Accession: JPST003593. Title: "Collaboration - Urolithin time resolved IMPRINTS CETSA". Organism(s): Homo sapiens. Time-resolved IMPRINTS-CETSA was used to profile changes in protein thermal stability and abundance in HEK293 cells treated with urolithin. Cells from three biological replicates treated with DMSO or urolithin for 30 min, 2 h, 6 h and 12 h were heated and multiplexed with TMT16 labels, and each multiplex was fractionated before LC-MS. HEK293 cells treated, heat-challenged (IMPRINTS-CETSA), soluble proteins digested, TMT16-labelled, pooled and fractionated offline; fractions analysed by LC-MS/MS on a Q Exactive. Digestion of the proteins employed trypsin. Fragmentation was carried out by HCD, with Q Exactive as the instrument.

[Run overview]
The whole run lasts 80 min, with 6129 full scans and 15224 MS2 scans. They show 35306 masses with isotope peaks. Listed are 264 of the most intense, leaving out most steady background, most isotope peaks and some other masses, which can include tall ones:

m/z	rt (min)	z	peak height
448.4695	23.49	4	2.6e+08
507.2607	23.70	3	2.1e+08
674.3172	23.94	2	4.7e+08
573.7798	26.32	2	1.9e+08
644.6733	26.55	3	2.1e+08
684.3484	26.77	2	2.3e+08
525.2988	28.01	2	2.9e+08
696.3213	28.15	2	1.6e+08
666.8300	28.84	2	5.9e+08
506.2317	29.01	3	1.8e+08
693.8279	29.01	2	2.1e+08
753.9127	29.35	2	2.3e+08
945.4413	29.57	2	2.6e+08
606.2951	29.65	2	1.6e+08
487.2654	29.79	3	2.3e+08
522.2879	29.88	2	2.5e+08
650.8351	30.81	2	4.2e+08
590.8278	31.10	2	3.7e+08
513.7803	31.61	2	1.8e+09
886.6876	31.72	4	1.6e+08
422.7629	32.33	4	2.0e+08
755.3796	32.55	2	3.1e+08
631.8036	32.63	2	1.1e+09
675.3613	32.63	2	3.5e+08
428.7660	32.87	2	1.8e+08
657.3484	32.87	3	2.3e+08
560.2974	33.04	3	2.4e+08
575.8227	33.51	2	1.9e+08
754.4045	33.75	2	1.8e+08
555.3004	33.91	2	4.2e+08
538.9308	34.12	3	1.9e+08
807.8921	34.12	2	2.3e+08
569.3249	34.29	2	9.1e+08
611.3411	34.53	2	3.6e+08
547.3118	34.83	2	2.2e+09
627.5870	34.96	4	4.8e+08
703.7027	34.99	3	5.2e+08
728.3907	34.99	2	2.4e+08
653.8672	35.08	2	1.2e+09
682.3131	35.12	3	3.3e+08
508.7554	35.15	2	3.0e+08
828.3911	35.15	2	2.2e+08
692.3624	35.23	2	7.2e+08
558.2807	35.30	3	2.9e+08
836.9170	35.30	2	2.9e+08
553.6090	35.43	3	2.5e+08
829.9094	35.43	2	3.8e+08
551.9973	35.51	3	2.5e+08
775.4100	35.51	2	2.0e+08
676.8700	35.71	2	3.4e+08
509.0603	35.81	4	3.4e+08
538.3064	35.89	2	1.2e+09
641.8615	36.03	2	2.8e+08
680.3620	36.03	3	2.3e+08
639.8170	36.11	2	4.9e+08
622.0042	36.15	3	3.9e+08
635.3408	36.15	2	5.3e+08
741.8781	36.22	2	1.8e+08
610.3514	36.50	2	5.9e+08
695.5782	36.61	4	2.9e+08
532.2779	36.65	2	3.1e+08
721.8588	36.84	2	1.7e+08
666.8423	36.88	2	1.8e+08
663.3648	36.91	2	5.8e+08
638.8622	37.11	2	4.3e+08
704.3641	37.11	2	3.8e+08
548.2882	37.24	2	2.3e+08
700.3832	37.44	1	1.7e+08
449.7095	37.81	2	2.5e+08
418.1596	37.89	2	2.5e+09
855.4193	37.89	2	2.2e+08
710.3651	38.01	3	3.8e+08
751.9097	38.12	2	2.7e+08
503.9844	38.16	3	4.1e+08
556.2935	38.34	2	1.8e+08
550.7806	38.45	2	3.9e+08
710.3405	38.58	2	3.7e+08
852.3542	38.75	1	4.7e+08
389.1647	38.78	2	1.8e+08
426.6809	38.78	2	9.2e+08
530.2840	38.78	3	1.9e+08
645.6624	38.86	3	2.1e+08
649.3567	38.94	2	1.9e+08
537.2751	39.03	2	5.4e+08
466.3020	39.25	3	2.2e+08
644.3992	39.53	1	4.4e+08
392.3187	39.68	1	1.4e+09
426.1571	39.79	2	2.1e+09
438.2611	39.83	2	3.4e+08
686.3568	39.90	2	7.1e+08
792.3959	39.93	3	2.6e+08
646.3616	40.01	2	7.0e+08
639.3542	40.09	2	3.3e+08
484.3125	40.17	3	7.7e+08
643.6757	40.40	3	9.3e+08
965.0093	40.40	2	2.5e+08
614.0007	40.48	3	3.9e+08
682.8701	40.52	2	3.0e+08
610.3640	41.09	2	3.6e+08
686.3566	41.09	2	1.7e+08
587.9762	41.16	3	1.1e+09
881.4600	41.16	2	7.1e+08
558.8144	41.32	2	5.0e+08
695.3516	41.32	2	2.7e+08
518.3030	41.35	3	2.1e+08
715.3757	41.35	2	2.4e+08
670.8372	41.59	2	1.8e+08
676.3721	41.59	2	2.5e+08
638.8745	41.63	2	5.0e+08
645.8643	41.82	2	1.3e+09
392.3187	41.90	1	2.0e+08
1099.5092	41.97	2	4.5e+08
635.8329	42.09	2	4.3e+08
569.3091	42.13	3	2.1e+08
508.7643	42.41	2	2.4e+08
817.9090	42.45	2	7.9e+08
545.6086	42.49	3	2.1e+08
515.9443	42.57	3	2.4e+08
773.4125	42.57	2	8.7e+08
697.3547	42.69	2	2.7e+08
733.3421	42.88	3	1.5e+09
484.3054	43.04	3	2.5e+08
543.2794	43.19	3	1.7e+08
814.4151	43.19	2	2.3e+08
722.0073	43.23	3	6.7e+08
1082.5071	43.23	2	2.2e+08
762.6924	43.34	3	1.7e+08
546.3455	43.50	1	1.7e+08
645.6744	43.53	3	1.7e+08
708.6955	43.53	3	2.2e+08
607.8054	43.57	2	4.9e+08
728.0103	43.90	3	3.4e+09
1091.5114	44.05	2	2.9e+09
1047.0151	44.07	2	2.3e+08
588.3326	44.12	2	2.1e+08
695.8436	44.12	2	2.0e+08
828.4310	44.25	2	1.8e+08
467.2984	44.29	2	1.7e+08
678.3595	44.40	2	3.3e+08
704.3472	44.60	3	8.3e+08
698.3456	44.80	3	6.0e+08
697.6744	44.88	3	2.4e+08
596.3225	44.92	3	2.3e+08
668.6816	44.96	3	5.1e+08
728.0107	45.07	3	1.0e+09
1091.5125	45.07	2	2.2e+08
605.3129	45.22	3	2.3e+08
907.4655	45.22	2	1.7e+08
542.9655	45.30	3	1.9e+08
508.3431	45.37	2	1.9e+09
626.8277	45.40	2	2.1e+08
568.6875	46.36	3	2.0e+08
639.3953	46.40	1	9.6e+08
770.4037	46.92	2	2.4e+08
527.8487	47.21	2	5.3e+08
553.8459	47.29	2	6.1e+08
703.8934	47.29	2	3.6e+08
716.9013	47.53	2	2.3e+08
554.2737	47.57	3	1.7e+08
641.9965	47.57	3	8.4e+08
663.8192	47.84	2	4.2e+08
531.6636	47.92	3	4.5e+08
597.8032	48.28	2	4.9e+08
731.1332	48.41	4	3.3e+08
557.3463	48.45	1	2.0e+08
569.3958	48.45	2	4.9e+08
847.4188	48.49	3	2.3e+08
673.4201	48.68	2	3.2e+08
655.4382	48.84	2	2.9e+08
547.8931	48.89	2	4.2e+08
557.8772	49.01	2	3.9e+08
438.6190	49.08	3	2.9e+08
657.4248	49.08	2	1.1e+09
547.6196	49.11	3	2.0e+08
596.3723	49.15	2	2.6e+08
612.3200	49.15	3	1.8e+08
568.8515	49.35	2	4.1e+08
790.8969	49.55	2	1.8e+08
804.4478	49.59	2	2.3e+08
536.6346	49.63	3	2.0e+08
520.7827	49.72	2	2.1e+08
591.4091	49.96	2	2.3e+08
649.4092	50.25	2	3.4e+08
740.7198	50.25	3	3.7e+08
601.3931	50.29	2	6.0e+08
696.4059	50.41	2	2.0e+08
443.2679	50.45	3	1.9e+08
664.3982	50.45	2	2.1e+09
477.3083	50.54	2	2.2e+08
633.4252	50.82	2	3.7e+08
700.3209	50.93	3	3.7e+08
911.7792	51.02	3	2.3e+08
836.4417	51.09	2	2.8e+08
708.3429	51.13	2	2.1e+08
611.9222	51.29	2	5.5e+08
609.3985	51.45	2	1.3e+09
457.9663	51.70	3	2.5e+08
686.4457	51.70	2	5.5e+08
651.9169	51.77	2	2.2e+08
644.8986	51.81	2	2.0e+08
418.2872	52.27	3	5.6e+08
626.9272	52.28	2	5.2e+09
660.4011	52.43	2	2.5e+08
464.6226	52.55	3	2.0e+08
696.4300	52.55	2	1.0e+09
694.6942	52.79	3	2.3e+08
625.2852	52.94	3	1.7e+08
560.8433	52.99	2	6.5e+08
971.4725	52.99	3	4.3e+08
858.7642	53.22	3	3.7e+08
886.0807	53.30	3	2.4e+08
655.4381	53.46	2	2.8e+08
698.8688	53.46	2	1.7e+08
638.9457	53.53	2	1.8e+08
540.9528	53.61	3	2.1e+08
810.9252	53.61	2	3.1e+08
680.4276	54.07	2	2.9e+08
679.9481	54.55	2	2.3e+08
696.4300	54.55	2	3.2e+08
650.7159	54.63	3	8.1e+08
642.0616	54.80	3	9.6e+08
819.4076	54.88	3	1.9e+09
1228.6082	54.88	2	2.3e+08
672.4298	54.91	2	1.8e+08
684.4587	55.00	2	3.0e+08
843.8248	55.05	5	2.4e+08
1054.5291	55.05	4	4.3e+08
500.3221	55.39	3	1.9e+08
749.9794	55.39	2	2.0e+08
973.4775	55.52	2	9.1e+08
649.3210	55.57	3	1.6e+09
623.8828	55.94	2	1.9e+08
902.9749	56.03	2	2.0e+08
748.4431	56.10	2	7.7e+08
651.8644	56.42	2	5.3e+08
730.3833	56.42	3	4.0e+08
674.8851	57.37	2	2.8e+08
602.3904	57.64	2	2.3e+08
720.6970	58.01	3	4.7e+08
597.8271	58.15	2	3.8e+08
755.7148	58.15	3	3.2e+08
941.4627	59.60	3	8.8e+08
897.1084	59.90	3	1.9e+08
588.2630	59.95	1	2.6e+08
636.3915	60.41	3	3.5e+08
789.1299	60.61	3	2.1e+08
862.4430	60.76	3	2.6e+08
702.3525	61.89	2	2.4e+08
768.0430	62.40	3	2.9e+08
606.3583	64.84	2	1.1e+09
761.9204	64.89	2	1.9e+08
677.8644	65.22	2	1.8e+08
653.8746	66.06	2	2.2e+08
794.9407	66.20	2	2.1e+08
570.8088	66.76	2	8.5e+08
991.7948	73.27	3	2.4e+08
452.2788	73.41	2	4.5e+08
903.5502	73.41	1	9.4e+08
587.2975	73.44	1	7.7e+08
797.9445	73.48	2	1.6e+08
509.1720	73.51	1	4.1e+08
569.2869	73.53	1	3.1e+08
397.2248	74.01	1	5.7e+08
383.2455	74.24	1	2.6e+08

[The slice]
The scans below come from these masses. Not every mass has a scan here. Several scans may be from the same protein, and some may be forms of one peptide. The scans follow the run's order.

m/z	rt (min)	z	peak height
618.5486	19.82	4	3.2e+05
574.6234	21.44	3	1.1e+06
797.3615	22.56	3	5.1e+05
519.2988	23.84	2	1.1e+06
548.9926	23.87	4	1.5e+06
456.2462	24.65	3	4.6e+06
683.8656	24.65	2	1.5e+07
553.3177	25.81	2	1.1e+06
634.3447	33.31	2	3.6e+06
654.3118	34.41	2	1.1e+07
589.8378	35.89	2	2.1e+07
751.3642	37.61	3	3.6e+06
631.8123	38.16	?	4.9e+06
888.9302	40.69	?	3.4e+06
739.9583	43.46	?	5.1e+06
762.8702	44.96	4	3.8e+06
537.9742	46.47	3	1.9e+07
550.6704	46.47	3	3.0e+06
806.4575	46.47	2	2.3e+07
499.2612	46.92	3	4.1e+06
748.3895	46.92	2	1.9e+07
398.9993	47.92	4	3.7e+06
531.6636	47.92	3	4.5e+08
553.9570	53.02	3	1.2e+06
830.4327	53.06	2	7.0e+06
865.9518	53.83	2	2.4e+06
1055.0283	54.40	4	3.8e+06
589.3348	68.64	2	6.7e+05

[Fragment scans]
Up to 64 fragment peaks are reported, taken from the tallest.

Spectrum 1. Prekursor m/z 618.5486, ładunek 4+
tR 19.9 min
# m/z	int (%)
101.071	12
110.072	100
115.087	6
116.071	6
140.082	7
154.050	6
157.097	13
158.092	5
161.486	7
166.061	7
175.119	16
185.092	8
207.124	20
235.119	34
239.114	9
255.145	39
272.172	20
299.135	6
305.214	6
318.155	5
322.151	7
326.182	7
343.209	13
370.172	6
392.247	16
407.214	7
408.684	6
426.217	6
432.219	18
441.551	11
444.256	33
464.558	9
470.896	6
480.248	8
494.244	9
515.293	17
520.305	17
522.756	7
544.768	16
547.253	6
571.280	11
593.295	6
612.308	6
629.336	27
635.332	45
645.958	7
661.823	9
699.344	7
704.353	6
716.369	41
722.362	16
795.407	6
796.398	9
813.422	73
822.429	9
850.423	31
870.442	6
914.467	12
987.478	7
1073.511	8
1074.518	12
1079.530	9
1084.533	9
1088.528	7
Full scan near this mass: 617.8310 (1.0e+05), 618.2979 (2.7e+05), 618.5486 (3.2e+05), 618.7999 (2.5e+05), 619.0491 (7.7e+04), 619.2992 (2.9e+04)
Ions assigned:
imm H	110.072
y8	813.422
b3	635.332
y7	716.369
y2-NH3	255.145
int PH	235.119
y4	444.256
b5	850.423
y6	629.336
y2	272.172
int PH-CO	207.124
b2	520.305
y5	515.293
b1	392.247
b7²⁺	544.768
y1	175.119
b4	722.362
int PS-CO	157.097
y3	343.209
imm Q	101.071
y9	914.467
b9³⁺	441.551
b6²⁺	494.244
y11-CH4SO	1084.533
b9²⁺	661.823
int HT	239.114
y8-NH3	796.398
a5	822.429
int PS	185.092
b7	1088.528
y8²⁺	407.214
int PHS	322.151
y7-NH3	699.344
y3-NH3	326.182
b6	987.478
y6-NH3	612.308
b4-H2O	704.353
int PSNA	370.172
intact tag	305.214
y8-H2O	795.407
int PSN	299.135
b8²⁺	593.295
y1-NH3	158.092
Peptide call: (tmtpro)-SQDSQHTPHSM(ox)TPSNATAPR with an M+1 precursor
Reliability: almost certain, 99%

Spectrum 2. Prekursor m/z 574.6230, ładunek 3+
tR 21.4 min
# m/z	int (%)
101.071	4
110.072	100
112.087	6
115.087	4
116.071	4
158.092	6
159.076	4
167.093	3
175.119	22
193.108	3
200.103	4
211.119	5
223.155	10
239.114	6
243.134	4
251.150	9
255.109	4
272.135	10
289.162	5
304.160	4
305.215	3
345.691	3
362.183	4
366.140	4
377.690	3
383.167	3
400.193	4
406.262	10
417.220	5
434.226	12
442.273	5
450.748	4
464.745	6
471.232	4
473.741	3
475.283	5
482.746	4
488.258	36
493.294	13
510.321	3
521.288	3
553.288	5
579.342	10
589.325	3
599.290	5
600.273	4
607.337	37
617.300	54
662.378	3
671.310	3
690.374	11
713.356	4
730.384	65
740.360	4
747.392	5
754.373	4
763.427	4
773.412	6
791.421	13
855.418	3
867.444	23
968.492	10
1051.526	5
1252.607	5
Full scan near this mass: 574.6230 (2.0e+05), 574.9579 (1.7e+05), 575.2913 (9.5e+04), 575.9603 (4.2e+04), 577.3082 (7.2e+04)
Ions assigned:
imm H	110.072
y6	730.384
y5	617.300
b3	607.337
y4	488.258
y7	867.444
y1	175.119
b5-CH4SO	791.421
b2	493.294
y7²⁺	434.226
b4-CH4SO	690.374
y8	968.492
y2-NH3	272.135
b1	406.262
a3	579.342
int HL-CO	223.155
int HL	251.150
y1-NH3	158.092
imm R-NH3	112.087
int TH	239.114
y9-CH4SO	1051.526
y11-CH4SO	1252.607
y3	417.220
int TH-CO	211.119
b7²⁺	553.288
y5-H2O	599.290
y2	289.162
b2-H2O	475.283
y5-NH3	600.273
b4	754.373
imm Q	101.071
y4-NH3	471.232
y6-NH3	713.356
y3-NH3	400.193
int LE	243.134
int AQ	200.103
b5	855.418
intact tag	305.215
b3-H2O	589.325
Peptide call: (tmtpro)-TSNM(ox)THLEAQNR
Reliability: almost certain, 99%

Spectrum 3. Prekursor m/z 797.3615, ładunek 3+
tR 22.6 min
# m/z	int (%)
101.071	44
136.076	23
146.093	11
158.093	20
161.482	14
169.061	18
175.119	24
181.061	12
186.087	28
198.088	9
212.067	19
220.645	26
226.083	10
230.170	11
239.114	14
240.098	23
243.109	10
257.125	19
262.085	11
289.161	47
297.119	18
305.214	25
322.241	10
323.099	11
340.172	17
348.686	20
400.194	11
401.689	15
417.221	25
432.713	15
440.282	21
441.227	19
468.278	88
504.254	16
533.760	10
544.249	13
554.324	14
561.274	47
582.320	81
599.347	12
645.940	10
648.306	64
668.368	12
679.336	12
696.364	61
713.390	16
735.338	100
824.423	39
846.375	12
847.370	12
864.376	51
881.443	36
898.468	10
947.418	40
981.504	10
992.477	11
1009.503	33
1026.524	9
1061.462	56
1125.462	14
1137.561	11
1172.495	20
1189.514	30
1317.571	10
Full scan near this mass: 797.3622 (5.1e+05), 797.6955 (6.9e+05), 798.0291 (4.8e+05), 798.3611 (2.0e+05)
Ions assigned:
y8	735.338
b1	468.278
b2	582.320
y7	648.306
b3	696.364
y11-CH4SO	1061.462
y9	864.376
y6	561.274
y3	289.161
imm Q	101.071
y10-CH4SO	947.418
b4	824.423
b5	881.443
b6	1009.503
y12-CH4SO	1189.514
int QG	186.087
y4	417.221
intact tag	305.214
y1	175.119
imm Y	136.076
a1	440.282
y1-NH3	158.093
int QQ	257.125
y5	504.254
a2	554.324
y11	1125.462
y6-NH3	544.249
b3-NH3	679.336
a3	668.368
y9-H2O	846.375
b6-NH3	992.477
b7	1137.561
int NM(ox)	262.085
y4-NH3	400.194
y13-CH4SO	1317.571
a6	981.504
int NQ	243.109
Peptide call: (tmtpro)-YNNQGQQQNM(ox)ESSGSQGGR
Reliability: almost certain, 99%

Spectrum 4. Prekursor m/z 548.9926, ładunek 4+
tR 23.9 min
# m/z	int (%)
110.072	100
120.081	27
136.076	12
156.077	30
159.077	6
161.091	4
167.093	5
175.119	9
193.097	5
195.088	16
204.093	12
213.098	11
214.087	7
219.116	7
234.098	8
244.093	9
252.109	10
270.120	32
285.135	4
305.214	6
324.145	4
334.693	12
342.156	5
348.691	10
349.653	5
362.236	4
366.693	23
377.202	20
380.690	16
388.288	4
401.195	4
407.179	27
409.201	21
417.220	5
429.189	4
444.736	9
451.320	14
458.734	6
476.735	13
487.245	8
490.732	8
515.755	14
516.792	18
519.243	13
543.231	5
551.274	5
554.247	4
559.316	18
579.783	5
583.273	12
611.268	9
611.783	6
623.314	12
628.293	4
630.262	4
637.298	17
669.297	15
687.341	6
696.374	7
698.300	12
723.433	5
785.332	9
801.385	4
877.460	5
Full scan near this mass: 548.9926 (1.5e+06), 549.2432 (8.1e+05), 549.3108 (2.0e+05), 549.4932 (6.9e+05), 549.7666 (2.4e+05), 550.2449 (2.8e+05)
Ions assigned:
imm H	110.072
y3	270.120
y1	156.077
y4	407.179
imm F	120.081
b6²⁺	409.201
b4-CH4SO	559.316
b5²⁺	380.690
y2-H2O	195.088
b12²⁺	669.297
b8²⁺	519.243
imm Y	136.076
y7	698.300
y4²⁺	204.093
b10²⁺	583.273
b4	623.314
y2	213.098
y3-H2O	252.109
y6	611.268
y8	785.332
int AGD	244.093
b7²⁺	490.732
b5-CH4SO	696.374
b11²⁺	611.783
intact tag	305.214
int AS	159.077
y7²⁺	349.653
y18³⁺	543.231
int GFH	342.156
b1	362.236
y5	554.247
int FH	285.135
int SGFH	429.189
Peptide call: (tmtpro)-GM(ox)GGHGYGGAGDASSGFHGGH
Reliability: almost certain, 99%

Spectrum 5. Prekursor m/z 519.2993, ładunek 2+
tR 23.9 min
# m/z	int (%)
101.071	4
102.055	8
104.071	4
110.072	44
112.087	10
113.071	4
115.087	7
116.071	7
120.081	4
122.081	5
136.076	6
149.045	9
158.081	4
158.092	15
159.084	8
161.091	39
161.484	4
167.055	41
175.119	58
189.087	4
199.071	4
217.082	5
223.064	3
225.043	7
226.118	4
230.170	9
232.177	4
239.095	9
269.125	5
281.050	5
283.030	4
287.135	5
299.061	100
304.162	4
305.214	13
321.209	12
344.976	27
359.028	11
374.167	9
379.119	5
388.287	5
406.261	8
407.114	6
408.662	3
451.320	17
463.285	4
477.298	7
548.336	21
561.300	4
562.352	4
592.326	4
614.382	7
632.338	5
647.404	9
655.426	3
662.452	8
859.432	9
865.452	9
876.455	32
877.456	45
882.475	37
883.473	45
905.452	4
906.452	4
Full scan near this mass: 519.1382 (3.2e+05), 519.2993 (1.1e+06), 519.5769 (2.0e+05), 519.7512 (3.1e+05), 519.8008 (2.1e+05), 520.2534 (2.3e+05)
Ions assigned:
y1	175.119
b3	548.336
y1-NH3	158.092
intact tag	305.214
imm R-NH3	112.087
b4	647.404
y3-NH3	374.167
b1	406.261
imm E	102.055
b2	477.298
y6	632.338
y2-NH3	287.135
y2	304.162
y5	561.300
Peptide call: (tmtpro)-TAAVSER
Reliability: almost certain, 98%

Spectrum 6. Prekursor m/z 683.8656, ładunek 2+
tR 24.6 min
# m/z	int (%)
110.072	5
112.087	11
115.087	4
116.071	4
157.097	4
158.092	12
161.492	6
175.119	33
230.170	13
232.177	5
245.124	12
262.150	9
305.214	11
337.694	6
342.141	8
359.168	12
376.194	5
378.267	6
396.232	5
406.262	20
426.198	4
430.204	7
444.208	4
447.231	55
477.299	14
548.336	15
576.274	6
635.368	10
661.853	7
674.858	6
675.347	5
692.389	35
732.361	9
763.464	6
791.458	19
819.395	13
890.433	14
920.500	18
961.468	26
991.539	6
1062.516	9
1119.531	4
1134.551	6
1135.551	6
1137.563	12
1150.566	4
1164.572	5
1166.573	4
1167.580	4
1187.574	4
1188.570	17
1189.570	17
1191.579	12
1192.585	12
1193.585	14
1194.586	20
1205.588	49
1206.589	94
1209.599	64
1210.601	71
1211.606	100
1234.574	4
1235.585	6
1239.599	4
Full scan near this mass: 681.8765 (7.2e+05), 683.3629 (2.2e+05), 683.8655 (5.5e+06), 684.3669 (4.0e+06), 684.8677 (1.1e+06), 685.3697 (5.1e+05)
Ions assigned:
y4	447.231
b5	692.389
y1	175.119
y10	961.468
b1	406.262
b6	791.458
b7	920.500
b3	548.336
b2	477.299
y9	890.433
y8	819.395
y3-NH3	359.168
y2-NH3	245.124
y1-NH3	158.092
intact tag	305.214
imm R-NH3	112.087
b4	635.368
y2	262.150
y7	732.361
y4-NH3	430.204
a6	763.464
p-H2O²⁺	674.858
a1	378.267
y5	576.274
b8	991.539
y6	675.347
y3	376.194
Peptide call: (tmtpro)-TAASGVEANSR
Reliability: almost certain, 99%

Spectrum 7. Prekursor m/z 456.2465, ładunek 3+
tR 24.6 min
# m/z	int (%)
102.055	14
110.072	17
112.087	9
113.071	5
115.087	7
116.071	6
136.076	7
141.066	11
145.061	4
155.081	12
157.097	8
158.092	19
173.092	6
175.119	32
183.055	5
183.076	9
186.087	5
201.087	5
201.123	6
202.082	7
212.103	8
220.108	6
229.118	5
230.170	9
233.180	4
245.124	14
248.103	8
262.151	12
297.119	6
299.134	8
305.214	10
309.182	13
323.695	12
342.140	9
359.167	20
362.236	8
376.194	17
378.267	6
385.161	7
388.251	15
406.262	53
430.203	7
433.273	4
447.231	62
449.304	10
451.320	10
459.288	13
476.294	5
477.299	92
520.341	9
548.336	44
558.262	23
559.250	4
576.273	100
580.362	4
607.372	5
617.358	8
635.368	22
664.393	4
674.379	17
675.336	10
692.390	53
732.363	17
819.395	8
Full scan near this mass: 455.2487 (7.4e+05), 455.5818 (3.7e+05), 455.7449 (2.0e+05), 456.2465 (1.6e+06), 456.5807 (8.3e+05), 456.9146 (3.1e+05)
The same neutral mass as scan 6, at another charge and at about the same time. The peaks in common include scan 6's y1, y2, y3, y4, y5, y6, y7 and y8.
Ions assigned:
y5	576.273
b2	477.299
y4	447.231
b1	406.262
b5	692.390
b3	548.336
y1	175.119
y5-H2O	558.262
b4	635.368
y3-NH3	359.167
y1-NH3	158.092
b5-H2O	674.379
y3	376.194
y7	732.363
y2-NH3	245.124
imm E	102.055
b2-H2O	459.288
y2	262.151
a2	449.304
y6	675.336
intact tag	305.214
imm R-NH3	112.087
a3	520.341
int EA-H2O	183.076
y8	819.395
int GV	157.097
b4-H2O	617.358
y4-NH3	430.203
int NS	202.082
a1	378.267
int VE-CO	201.123
int EA-CO	173.092
int AN	186.087
int VE	229.118
int EA	201.087
a4	607.372
y5-NH3	559.250
int SG	145.061
a5	664.393
Peptide call: (tmtpro)-TAASGVEANSR
Reliability: almost certain, 99%

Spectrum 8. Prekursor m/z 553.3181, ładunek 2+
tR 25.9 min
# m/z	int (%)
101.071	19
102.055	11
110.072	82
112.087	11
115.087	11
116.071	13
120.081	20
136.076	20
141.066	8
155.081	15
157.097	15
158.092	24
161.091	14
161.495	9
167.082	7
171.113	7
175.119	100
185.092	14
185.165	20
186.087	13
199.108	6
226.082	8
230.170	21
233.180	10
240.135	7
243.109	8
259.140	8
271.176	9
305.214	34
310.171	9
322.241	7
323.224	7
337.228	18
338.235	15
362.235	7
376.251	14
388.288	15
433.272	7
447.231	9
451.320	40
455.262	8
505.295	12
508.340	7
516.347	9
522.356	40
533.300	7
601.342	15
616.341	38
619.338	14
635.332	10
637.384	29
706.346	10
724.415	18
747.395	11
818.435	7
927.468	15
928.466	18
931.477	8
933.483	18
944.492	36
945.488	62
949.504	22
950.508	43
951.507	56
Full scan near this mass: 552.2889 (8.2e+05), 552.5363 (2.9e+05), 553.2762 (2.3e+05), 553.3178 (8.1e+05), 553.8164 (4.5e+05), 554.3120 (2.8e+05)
Ions assigned:
y1	175.119
intact tag	305.214
y1-NH3	158.092
imm Q	101.071
y5	601.342
b3	619.338
b1	376.251
b2	505.295
b4	747.395
imm R-NH3	112.087
imm E	102.055
y2-NH3	271.176
b5	818.435
Peptide call: (tmtpro)-AENQALR
Reliability: almost certain, 98%

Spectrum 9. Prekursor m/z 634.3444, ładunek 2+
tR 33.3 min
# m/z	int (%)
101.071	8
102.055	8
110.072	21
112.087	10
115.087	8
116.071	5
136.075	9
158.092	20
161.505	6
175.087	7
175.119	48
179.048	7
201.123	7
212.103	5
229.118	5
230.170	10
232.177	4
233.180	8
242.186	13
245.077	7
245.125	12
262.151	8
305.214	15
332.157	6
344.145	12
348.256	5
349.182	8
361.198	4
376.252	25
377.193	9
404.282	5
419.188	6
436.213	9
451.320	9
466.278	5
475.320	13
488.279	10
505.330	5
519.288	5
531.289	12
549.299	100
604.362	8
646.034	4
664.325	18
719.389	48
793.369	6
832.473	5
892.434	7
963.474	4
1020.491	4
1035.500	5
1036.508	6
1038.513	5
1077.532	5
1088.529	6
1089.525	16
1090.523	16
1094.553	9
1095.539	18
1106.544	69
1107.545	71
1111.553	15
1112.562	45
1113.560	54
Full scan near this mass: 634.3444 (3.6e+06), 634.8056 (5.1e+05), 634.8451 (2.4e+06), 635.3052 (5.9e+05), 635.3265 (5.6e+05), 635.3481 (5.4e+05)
Ions assigned:
y5	549.299
y1	175.119
b4	719.389
b1	376.252
y1-NH3	158.092
y6	664.325
intact tag	305.214
b2	475.320
y5-H2O	531.289
y2-NH3	245.125
int VED	344.145
imm R-NH3	112.087
y4	436.213
y2	262.151
b3	604.362
y3	349.182
imm E	102.055
y8	892.434
y4-NH3	419.188
y3-NH3	332.157
y7	793.369
a1	348.256
b5	832.473
Peptide call: (tmtpro)-AVEDISSSR
Reliability: almost certain, 99%

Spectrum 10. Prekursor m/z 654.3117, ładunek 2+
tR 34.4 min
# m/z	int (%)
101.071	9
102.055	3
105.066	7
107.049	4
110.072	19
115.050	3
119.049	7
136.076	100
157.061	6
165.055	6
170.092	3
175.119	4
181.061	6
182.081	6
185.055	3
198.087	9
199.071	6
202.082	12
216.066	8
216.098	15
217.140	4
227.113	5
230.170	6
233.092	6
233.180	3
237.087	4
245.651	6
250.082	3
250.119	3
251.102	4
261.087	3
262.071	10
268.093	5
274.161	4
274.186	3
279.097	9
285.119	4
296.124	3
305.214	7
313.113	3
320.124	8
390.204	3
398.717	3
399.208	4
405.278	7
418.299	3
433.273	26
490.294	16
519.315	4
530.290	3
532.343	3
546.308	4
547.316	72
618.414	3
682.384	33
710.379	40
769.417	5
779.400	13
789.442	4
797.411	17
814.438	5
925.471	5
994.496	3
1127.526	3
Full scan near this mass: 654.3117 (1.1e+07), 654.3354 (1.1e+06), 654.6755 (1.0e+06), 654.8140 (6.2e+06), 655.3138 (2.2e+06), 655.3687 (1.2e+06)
Ions assigned:
imm Y	136.076
b3	547.316
b4	710.379
a4	682.384
b1	433.273
b5	797.411
b2	490.294
int SQ	216.098
b5-H2O	779.400
int SN	202.082
imm Q	101.071
y2-NH3	279.097
int SQ-H2O	198.087
a1	405.278
intact tag	305.214
y1	182.081
int YS-H2O	233.092
a5	769.417
b6	925.471
int YS	251.102
y2	296.124
b7-H2O	994.496
int GG	115.050
b3-NH3	530.290
Peptide call: (tmtpro)-QGGYSQSNY
Reliability: almost certain, 99%

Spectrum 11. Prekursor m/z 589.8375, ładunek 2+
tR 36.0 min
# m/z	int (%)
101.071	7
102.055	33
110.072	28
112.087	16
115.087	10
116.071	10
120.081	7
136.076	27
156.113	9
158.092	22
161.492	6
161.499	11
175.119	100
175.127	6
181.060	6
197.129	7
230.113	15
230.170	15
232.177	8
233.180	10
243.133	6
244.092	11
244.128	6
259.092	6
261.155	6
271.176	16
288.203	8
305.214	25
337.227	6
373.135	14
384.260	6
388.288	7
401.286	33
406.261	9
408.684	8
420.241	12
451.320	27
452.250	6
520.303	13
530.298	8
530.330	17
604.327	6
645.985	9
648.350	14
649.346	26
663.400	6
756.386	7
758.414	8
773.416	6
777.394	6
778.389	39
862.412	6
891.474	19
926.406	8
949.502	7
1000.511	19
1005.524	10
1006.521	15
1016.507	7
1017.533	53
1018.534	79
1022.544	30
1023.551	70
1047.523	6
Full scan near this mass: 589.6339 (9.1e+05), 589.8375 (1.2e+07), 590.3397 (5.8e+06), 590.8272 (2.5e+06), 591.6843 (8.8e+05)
Ions assigned:
y1	175.119
b4	778.389
imm E	102.055
y3	401.286
b3	649.346
intact tag	305.214
y1-NH3	158.092
b5	891.474
y4	530.330
y2-NH3	271.176
imm R-NH3	112.087
int NEE	373.135
b2	520.303
b1	406.261
y2	288.203
y6-NH3	756.386
y3-NH3	384.260
y6	773.416
Peptide call: (tmtpro)-TNEELLR
Reliability: almost certain, 99%

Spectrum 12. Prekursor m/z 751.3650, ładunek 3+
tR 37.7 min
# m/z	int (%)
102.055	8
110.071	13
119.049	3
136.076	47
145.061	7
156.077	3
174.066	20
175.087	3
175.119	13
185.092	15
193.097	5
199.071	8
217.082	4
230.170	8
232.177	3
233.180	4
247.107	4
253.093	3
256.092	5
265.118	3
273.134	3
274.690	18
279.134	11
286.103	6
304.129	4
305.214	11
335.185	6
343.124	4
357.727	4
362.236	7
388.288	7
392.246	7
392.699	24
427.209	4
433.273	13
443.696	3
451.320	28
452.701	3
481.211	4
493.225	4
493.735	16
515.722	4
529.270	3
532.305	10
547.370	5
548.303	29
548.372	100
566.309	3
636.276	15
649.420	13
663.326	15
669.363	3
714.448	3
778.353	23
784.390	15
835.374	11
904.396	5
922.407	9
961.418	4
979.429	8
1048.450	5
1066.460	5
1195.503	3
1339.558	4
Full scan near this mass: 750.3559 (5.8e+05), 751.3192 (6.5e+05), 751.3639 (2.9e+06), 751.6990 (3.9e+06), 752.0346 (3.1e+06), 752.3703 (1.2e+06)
Ions assigned:
y2	548.372
imm Y	136.076
b3	548.303
y1	451.320
b5	778.353
y2²⁺	274.690
b4	663.326
y3	649.420
b2	433.273
intact tag	305.214
b6	835.374
b7	922.407
b8	979.429
int SE-H2O	199.071
imm E	102.055
int GS	145.061
b1	362.236
b7-H2O	904.396
b9-H2O	1048.450
b9	1066.460
int SE	217.082
int YT-H2O	247.107
b12	1339.558
b8-H2O	961.418
b10	1195.503
int YT	265.118
Peptide call: (tmtpro)-GADN(deam)DGSGSESGYTTPK(tmtpro)
Reliability: almost certain, 99%

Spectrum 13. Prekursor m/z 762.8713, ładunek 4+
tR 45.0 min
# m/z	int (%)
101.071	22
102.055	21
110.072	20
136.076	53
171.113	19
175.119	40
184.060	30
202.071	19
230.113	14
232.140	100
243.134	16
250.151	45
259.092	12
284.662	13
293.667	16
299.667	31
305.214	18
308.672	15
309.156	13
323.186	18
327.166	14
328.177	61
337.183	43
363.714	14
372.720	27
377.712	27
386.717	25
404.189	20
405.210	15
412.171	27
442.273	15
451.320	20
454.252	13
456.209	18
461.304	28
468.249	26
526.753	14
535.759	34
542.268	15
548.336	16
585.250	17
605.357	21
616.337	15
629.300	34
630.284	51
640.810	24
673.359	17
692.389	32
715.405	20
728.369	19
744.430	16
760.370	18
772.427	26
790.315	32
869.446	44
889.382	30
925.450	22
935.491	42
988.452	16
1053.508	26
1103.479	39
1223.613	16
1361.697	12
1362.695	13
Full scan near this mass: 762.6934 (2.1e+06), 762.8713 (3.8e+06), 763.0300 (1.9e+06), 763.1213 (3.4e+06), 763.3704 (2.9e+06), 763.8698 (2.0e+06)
Ions assigned:
b3-H2O²⁺	328.177
imm Y	136.076
b1²⁺	250.151
b3²⁺	337.183
b5	935.491
y1	175.119
y5	629.300
b4-H2O²⁺	377.712
b4	772.427
y9-CH4SO	1053.508
b5²⁺	468.249
b4²⁺	386.717
imm Q	101.071
y8-CH4SO	925.450
imm E	102.055
imm H	110.072
y6	728.369
intact tag	305.214
b10²⁺	760.370
int PTQE	456.209
int PTQEE	585.250
b3	673.359
b2²⁺	293.667
y11-CH4SO	1223.613
a4	744.430
y3	405.210
y4	542.268
int PTQ	327.166
b2-H2O²⁺	284.662
int PTQ-H2O	309.156
Peptide call: (tmtpro)-H(cam)SSVYPTQEELEAVQNM(ox)VSHTER
Reliability: more likely than not, 65%
Alternatives: another sequence or form - less likely, 35%

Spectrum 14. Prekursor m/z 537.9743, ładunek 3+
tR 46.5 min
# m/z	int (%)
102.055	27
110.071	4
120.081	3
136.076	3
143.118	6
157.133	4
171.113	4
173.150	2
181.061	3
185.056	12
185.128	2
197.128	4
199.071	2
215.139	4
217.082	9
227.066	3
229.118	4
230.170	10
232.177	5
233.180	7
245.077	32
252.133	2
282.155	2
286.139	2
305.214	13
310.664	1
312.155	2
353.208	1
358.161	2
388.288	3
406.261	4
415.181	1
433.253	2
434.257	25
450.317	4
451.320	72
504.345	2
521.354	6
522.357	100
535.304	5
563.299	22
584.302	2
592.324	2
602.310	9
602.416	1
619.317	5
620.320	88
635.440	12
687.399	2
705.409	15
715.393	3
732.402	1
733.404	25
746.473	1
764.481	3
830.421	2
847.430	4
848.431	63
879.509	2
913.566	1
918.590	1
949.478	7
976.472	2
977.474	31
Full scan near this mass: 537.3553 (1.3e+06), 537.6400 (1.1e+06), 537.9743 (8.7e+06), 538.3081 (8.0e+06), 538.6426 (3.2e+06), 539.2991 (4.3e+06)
Ions assigned:
y2	522.357
b3	620.320
y1	451.320
b5	848.431
int DE	245.077
b6	977.474
imm E	102.055
b4	733.404
b1	434.257
b2	563.299
a4	705.409
intact tag	305.214
y3	635.440
int DE-CO	217.082
b3-H2O	602.310
a6	949.478
int GI-CO	143.118
a2	535.304
int ID	229.118
a1	406.261
int GI	171.113
int LA-CO	157.133
b4-H2O	715.393
int DE-H2O	227.066
y4	764.481
int GID	286.139
a3	592.324
b5-H2O	830.421
int IDE	358.161
y2-H2O	504.345
y5	879.509
int LA	185.128
int EGID	415.181
y4-H2O	746.473
Peptide call: (tmtpro)-EEGIDELAK(tmtpro)
Reliability: almost certain, 99%

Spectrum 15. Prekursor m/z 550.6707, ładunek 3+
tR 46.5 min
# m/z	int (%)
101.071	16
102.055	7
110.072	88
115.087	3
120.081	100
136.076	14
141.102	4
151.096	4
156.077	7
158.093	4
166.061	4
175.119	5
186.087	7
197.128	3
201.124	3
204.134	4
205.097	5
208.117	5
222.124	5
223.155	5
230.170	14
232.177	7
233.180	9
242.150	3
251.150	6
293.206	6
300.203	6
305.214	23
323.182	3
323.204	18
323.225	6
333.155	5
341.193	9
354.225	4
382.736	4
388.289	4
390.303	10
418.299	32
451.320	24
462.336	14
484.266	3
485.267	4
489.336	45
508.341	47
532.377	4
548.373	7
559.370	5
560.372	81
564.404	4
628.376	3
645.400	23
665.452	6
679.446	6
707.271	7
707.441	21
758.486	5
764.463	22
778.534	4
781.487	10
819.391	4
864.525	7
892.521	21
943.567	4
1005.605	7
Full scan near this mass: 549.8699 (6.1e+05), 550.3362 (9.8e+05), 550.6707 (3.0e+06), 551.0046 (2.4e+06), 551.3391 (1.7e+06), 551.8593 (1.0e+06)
Ions assigned:
imm F	120.081
imm H	110.072
b3	560.372
b2	489.336
b1	418.299
y1	451.320
intact tag	305.214
y2	645.400
b5	764.463
b4	707.441
b6	892.521
y2²⁺	323.204
imm Q	101.071
a1	390.303
b7	1005.605
a6	864.525
int GQ	186.087
a4	679.446
y3	758.486
int FGQ	333.155
int FG	205.097
a3	532.377
y5	943.567
int GQ-CO	158.093
y2-NH3	628.376
int QL	242.150
Peptide call: (tmtpro)-LAAFGQLH(cam)K(tmtpro)
Reliability: highly likely, 90%

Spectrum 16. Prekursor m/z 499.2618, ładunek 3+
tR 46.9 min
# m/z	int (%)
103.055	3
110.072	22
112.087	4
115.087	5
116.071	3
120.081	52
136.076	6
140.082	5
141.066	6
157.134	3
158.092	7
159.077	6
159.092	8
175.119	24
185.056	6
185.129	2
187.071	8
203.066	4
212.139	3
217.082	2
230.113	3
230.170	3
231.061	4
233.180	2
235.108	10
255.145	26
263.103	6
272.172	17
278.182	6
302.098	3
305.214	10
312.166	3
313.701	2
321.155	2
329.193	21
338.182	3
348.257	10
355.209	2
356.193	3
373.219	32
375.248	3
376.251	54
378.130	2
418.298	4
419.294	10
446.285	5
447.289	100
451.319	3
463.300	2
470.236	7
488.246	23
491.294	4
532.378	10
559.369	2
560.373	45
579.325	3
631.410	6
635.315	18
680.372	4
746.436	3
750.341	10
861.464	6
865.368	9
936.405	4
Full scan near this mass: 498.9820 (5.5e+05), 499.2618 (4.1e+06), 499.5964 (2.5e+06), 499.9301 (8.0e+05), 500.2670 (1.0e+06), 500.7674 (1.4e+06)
Ions assigned:
b2	447.289
b1	376.251
imm F	120.081
b3	560.373
y3	373.219
y2-NH3	255.145
y1	175.119
y4	488.246
y5	635.315
y2	272.172
y6	750.341
int DF-CO	235.108
intact tag	305.214
a3	532.378
a2	419.294
a1	348.257
y7	865.368
int AD	187.071
y4-H2O	470.236
y1-NH3	158.092
b4	631.410
int AD-CO	159.077
b6	861.464
int DF	263.103
int DD	231.061
int DD-CO	203.066
y8	936.405
imm R-NH3	112.087
int AL-CO	157.134
int ADD	302.098
b5	746.436
y3-NH3	356.193
y3-H2O	355.209
int AL	185.129
int DDF	378.130
int DT	217.082
Peptide call: (tmtpro)-AALADDFDTPR
Reliability: almost certain, 99%

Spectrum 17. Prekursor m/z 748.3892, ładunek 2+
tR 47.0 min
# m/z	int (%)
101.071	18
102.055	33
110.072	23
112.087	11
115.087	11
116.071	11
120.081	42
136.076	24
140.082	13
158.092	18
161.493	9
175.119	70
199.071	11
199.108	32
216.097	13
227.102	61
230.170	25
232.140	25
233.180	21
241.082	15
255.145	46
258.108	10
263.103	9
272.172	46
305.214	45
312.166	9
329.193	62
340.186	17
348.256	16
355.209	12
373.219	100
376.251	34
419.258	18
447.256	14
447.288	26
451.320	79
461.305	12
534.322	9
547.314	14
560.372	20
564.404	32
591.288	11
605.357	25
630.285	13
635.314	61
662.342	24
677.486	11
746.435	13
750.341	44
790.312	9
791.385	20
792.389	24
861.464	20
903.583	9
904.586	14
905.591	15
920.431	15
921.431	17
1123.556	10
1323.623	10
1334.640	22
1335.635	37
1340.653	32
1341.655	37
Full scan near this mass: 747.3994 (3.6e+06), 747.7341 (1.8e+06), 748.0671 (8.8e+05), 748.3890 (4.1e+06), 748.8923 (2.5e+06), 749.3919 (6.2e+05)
The same neutral mass as scan 16, in a different charge state and at about the same time. Shared peaks include that scan's b3, b5, b6, y1, y2, y3, y5 and y6.
Ions assigned:
y3	373.219
y1	175.119
y5	635.314
y2-NH3	255.145
y2	272.172
intact tag	305.214
y6	750.341
imm F	120.081
b1	376.251
b2	447.288
b3	560.372
b6	861.464
y1-NH3	158.092
a1	348.256
b5	746.435
y3-H2O	355.209
imm R-NH3	112.087
b8	1123.556
Peptide call: (tmtpro)-AALADDFDTPR
Reliability: almost certain, 99%

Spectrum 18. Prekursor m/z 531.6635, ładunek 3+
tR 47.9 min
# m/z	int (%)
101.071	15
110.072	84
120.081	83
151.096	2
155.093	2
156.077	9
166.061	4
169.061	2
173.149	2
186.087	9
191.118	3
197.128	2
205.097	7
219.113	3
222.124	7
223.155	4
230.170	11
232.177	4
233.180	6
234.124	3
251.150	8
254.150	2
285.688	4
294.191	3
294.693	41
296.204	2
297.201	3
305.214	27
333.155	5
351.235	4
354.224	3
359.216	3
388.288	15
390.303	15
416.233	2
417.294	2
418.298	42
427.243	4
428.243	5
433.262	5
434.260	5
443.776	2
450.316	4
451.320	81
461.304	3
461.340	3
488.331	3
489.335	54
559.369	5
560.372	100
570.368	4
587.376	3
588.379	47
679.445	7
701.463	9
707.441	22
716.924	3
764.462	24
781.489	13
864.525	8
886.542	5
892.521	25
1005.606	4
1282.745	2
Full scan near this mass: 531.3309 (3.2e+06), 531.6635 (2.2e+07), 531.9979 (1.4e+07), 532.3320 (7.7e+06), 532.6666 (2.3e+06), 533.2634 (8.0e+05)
Against scan 15, the neutral mass is about 57.02 Da lighter. Recurring here: scan 15's b1, b2, b3, b4, b5, b6, b7 and y1. Shifted by that mass, divided by the ion's charge: that scan's y2 to 588.379, y2²⁺ to 294.693, y3 to 701.463, y5 to 886.542.
Ions assigned:
b3	560.372
imm H	110.072
imm F	120.081
y1	451.320
b2	489.335
y2	588.379
b1	418.298
y2²⁺	294.693
intact tag	305.214
b6	892.521
b5	764.462
b4	707.441
imm Q	101.071
a1	390.303
int GQ	186.087
y3	701.463
a6	864.525
int LH	251.150
int FG	205.097
a4	679.445
int FGQ	333.155
y5	886.542
b7	1005.606
int LH-CO	223.155
y3²⁺	351.235
y2-H2O	570.368
int AF-CO	191.118
a2	461.340
int AF	219.113
y5²⁺	443.776
Peptide call: (tmtpro)-LAAFGQLHK(tmtpro)
Reliability: almost certain, 99%

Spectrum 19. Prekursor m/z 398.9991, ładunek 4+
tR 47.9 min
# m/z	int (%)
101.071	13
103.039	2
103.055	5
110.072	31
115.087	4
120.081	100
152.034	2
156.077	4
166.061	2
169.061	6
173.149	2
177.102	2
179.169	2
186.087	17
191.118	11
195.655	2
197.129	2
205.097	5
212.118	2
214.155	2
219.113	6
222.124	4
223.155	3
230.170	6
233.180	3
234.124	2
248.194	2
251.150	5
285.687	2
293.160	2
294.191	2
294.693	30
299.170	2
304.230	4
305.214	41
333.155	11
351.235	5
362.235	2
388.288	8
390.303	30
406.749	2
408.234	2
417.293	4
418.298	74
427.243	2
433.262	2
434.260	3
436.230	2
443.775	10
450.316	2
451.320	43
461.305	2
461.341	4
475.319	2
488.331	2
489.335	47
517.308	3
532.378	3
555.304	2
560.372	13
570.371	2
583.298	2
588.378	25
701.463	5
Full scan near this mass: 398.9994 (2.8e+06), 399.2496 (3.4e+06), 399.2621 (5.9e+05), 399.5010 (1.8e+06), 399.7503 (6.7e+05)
Same neutral mass as scan 18, in a different charge state and at about the same time. Shared peaks include that scan's b2, b3, y1, y2, y2²⁺, y3, y3²⁺ and y5²⁺.
Ions assigned:
imm F	120.081
b1	418.298
b2	489.335
y1	451.320
intact tag	305.214
imm H	110.072
a1	390.303
y2²⁺	294.693
y2	588.378
int GQ	186.087
imm Q	101.071
b3	560.372
int AF-CO	191.118
int FGQ	333.155
y5²⁺	443.775
int AF	219.113
y3	701.463
y3²⁺	351.235
int FG	205.097
int LH	251.150
a2	461.341
y6²⁺	517.308
int LH-CO	223.155
a3	532.378
int GQLH	436.230
y4-NH3²⁺	406.749
int GQL	299.170
int FG-CO	177.102
y2-H2O	570.371
Peptide call: (tmtpro)-LAAFGQLHK(tmtpro)
Reliability: almost certain, 99%

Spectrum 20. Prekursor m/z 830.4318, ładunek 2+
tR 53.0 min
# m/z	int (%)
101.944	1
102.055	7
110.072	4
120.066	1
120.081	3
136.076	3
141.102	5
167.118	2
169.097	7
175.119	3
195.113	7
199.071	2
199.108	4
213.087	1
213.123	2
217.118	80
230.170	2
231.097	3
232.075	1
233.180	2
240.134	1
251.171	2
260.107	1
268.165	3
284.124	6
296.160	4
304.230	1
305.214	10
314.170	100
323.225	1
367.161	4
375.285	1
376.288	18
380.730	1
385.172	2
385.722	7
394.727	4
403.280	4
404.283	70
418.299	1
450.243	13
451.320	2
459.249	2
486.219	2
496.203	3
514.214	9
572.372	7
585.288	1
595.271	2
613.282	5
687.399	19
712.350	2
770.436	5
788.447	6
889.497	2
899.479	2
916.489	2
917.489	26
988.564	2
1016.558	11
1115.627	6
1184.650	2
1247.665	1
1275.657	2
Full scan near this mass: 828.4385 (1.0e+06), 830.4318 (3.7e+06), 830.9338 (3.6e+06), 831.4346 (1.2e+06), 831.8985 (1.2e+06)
Ions assigned:
y3	314.170
y2	217.118
b1	404.283
b6	917.489
b4	687.399
a1	376.288
b7	1016.558
intact tag	305.214
int PADTE	514.214
int PP	195.113
int PA	169.097
b3	572.372
y1-H2O	102.055
b5	788.447
int PAD	284.124
b8	1115.627
b5-H2O	770.436
int PADTEV	613.282
int PA-CO	141.102
y3-H2O	296.160
y2-H2O	199.108
int TE	231.097
int PADT	385.172
a7	988.564
int PP-CO	167.118
a6	889.497
b9	1275.657
b6-H2O	899.479
int TE-H2O	213.087
a9	1247.665
y1	120.066
int VC(cam)	260.107
int C(cam)A	232.075
Peptide call: (tmtpro)-VPADTEVVC(cam)APPT
Reliability: almost certain, 99%

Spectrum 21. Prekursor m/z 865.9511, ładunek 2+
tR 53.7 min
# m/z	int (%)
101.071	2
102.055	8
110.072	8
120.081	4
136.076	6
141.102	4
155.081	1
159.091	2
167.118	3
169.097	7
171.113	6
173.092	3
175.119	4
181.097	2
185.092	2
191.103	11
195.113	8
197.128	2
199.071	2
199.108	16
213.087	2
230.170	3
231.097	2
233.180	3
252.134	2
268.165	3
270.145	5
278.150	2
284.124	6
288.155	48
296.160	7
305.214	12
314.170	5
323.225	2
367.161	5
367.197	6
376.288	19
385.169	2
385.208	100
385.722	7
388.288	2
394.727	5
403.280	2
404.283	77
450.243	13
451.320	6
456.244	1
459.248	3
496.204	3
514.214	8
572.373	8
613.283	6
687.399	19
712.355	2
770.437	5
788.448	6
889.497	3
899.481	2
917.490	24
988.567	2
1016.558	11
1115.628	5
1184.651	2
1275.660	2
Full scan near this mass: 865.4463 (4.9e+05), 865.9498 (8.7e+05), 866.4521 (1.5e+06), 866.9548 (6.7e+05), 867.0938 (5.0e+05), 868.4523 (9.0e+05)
Against scan 20, this peptide measures about 71.04 Da heavier. Recurring here: that scan's b1, b3, b4, b5, b6, b7, b8 and b9. Moved by the same mass: that scan's y1 to 191.103 (y2 here), y2 to 288.155 (y3 here), y3 to 385.208 (y4 here).
Ions assigned:
y4	385.208
b1	404.283
y3	288.155
b6	917.490
a1	376.288
b4	687.399
int PT	199.108
intact tag	305.214
y2	191.103
b7	1016.558
imm E	102.055
int PADTE	514.214
b3	572.373
int PP	195.113
int PA	169.097
int PPT	296.160
int PT-CO	171.113
int PAD	284.124
y4-H2O	367.197
int PADTEV	613.283
b5	788.448
b8	1115.628
y3-H2O	270.145
b5-H2O	770.437
int PA-CO	141.102
y2-H2O	173.092
int PP-CO	167.118
a6	889.497
int TE-H2O	213.087
int TE	231.097
b9	1275.660
b6-H2O	899.481
int PADT	385.169
int PPT-H2O	278.150
a7	988.567
int PT-H2O	181.097
y5	456.244
Peptide call: (tmtpro)-VPADTEVVC(cam)APPTA
Reliability: almost certain, 99%

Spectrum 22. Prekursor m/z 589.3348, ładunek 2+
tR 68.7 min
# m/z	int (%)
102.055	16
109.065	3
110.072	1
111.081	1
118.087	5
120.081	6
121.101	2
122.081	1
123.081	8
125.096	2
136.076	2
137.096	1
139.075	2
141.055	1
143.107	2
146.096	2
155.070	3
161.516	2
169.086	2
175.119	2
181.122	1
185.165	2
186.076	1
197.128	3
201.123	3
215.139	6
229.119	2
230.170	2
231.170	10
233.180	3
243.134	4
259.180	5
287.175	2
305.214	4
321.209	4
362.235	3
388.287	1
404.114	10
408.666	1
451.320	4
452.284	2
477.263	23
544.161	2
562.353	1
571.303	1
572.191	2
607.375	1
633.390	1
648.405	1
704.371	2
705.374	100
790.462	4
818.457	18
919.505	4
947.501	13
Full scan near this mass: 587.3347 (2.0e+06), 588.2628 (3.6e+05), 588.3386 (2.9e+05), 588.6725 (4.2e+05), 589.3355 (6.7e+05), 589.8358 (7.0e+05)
Ions assigned:
b4	705.374
b2	477.263
b5	818.457
imm E	102.055
b6	947.501
y2	231.170
int LE-CO	215.139
y1	118.087
a5	790.462
intact tag	305.214
a6	919.505
int LE	243.134
b1	362.235
int DL-CO	201.123
int DL	229.119
a3	562.353
Peptide call: (tmtpro)-GDLDLELV
Reliability: almost certain, 99%

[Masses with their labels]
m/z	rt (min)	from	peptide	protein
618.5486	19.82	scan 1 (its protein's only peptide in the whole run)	(tmtpro)-SQDSQHTPHSM(ox)TPSNATAPR with an M+1 precursor	BCL9 (rests on one peptide)
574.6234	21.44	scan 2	(tmtpro)-TSNM(ox)THLEAQNR	PDLIM1
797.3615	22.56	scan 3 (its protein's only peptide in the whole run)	(tmtpro)-YNNQGQQQNM(ox)ESSGSQGGR	TAF15 (rests on one peptide)
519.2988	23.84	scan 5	(tmtpro)-TAAVSER	RPUSD2
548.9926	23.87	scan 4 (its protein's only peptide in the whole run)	(tmtpro)-GM(ox)GGHGYGGAGDASSGFHGGH	HNRNPH3 (rests on one peptide)
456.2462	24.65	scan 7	(tmtpro)-TAASGVEANSR	PDLIM1
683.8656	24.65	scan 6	(tmtpro)-TAASGVEANSR	PDLIM1
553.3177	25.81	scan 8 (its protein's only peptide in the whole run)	(tmtpro)-AENQALR	ZNF512B (rests on one peptide)
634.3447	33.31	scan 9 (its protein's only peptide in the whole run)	(tmtpro)-AVEDISSSR	BIRC2 (rests on one peptide)
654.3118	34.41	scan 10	(tmtpro)-QGGYSQSNY	ILF3
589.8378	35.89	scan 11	(tmtpro)-TNEELLR	RPUSD2
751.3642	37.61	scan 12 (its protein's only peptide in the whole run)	(tmtpro)-GADN(deam)DGSGSESGYTTPK(tmtpro)	NUFIP2 (rests on one peptide)
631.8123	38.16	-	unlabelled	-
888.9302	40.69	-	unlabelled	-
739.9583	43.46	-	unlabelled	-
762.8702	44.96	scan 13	(tmtpro)-H(cam)SSVYPTQEELEAVQNM(ox)VSHTER (uncertain)	ILF3, if the peptide is right
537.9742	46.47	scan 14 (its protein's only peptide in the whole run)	(tmtpro)-EEGIDELAK(tmtpro)	PSPH (rests on one peptide)
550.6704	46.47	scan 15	(tmtpro)-LAAFGQLH(cam)K(tmtpro)	ILF3
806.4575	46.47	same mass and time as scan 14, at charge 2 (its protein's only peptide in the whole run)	(tmtpro)-EEGIDELAK(tmtpro)	PSPH (rests on one peptide)
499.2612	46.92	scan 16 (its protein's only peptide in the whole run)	(tmtpro)-AALADDFDTPR	CARS2 (rests on one peptide)
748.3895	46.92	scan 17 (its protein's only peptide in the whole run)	(tmtpro)-AALADDFDTPR	CARS2 (rests on one peptide)
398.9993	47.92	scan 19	(tmtpro)-LAAFGQLHK(tmtpro)	ILF3
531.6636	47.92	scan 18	(tmtpro)-LAAFGQLHK(tmtpro)	ILF3
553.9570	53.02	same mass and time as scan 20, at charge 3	(tmtpro)-VPADTEVVC(cam)APPT	TPI1
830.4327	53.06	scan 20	(tmtpro)-VPADTEVVC(cam)APPT	TPI1
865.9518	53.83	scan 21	(tmtpro)-VPADTEVVC(cam)APPTA	TPI1
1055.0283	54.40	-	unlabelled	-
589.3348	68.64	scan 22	(tmtpro)-GDLDLELV	ILF3

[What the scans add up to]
- Scans 2, 6 and 7: 2 peptides of PDZ and LIM domain protein 1 (PDLIM1, O00151). These scans cover residues 58-69 and 167-177 of its 329 residues.
- Scans 5 and 11: 2 peptides of Pseudouridylate synthase RPUSD2 (RPUSD2, Q8IZ73). These scans cover residues 286-292 and 407-413 of its 545 residues.
- Scans 10, 15, 18, 19 and 22: 3 peptides of Interleukin enhancer-binding factor 3 (ILF3, Q12906). These scans cover residues 106-113, 324-332 and 850-858 of its 894 residues. Scan 13 may belong here too.
- Scans 20 and 21: 2 peptides of Triosephosphate isomerase (TPI1, P60174). These scans cover residues 34-47 of its 249 residues.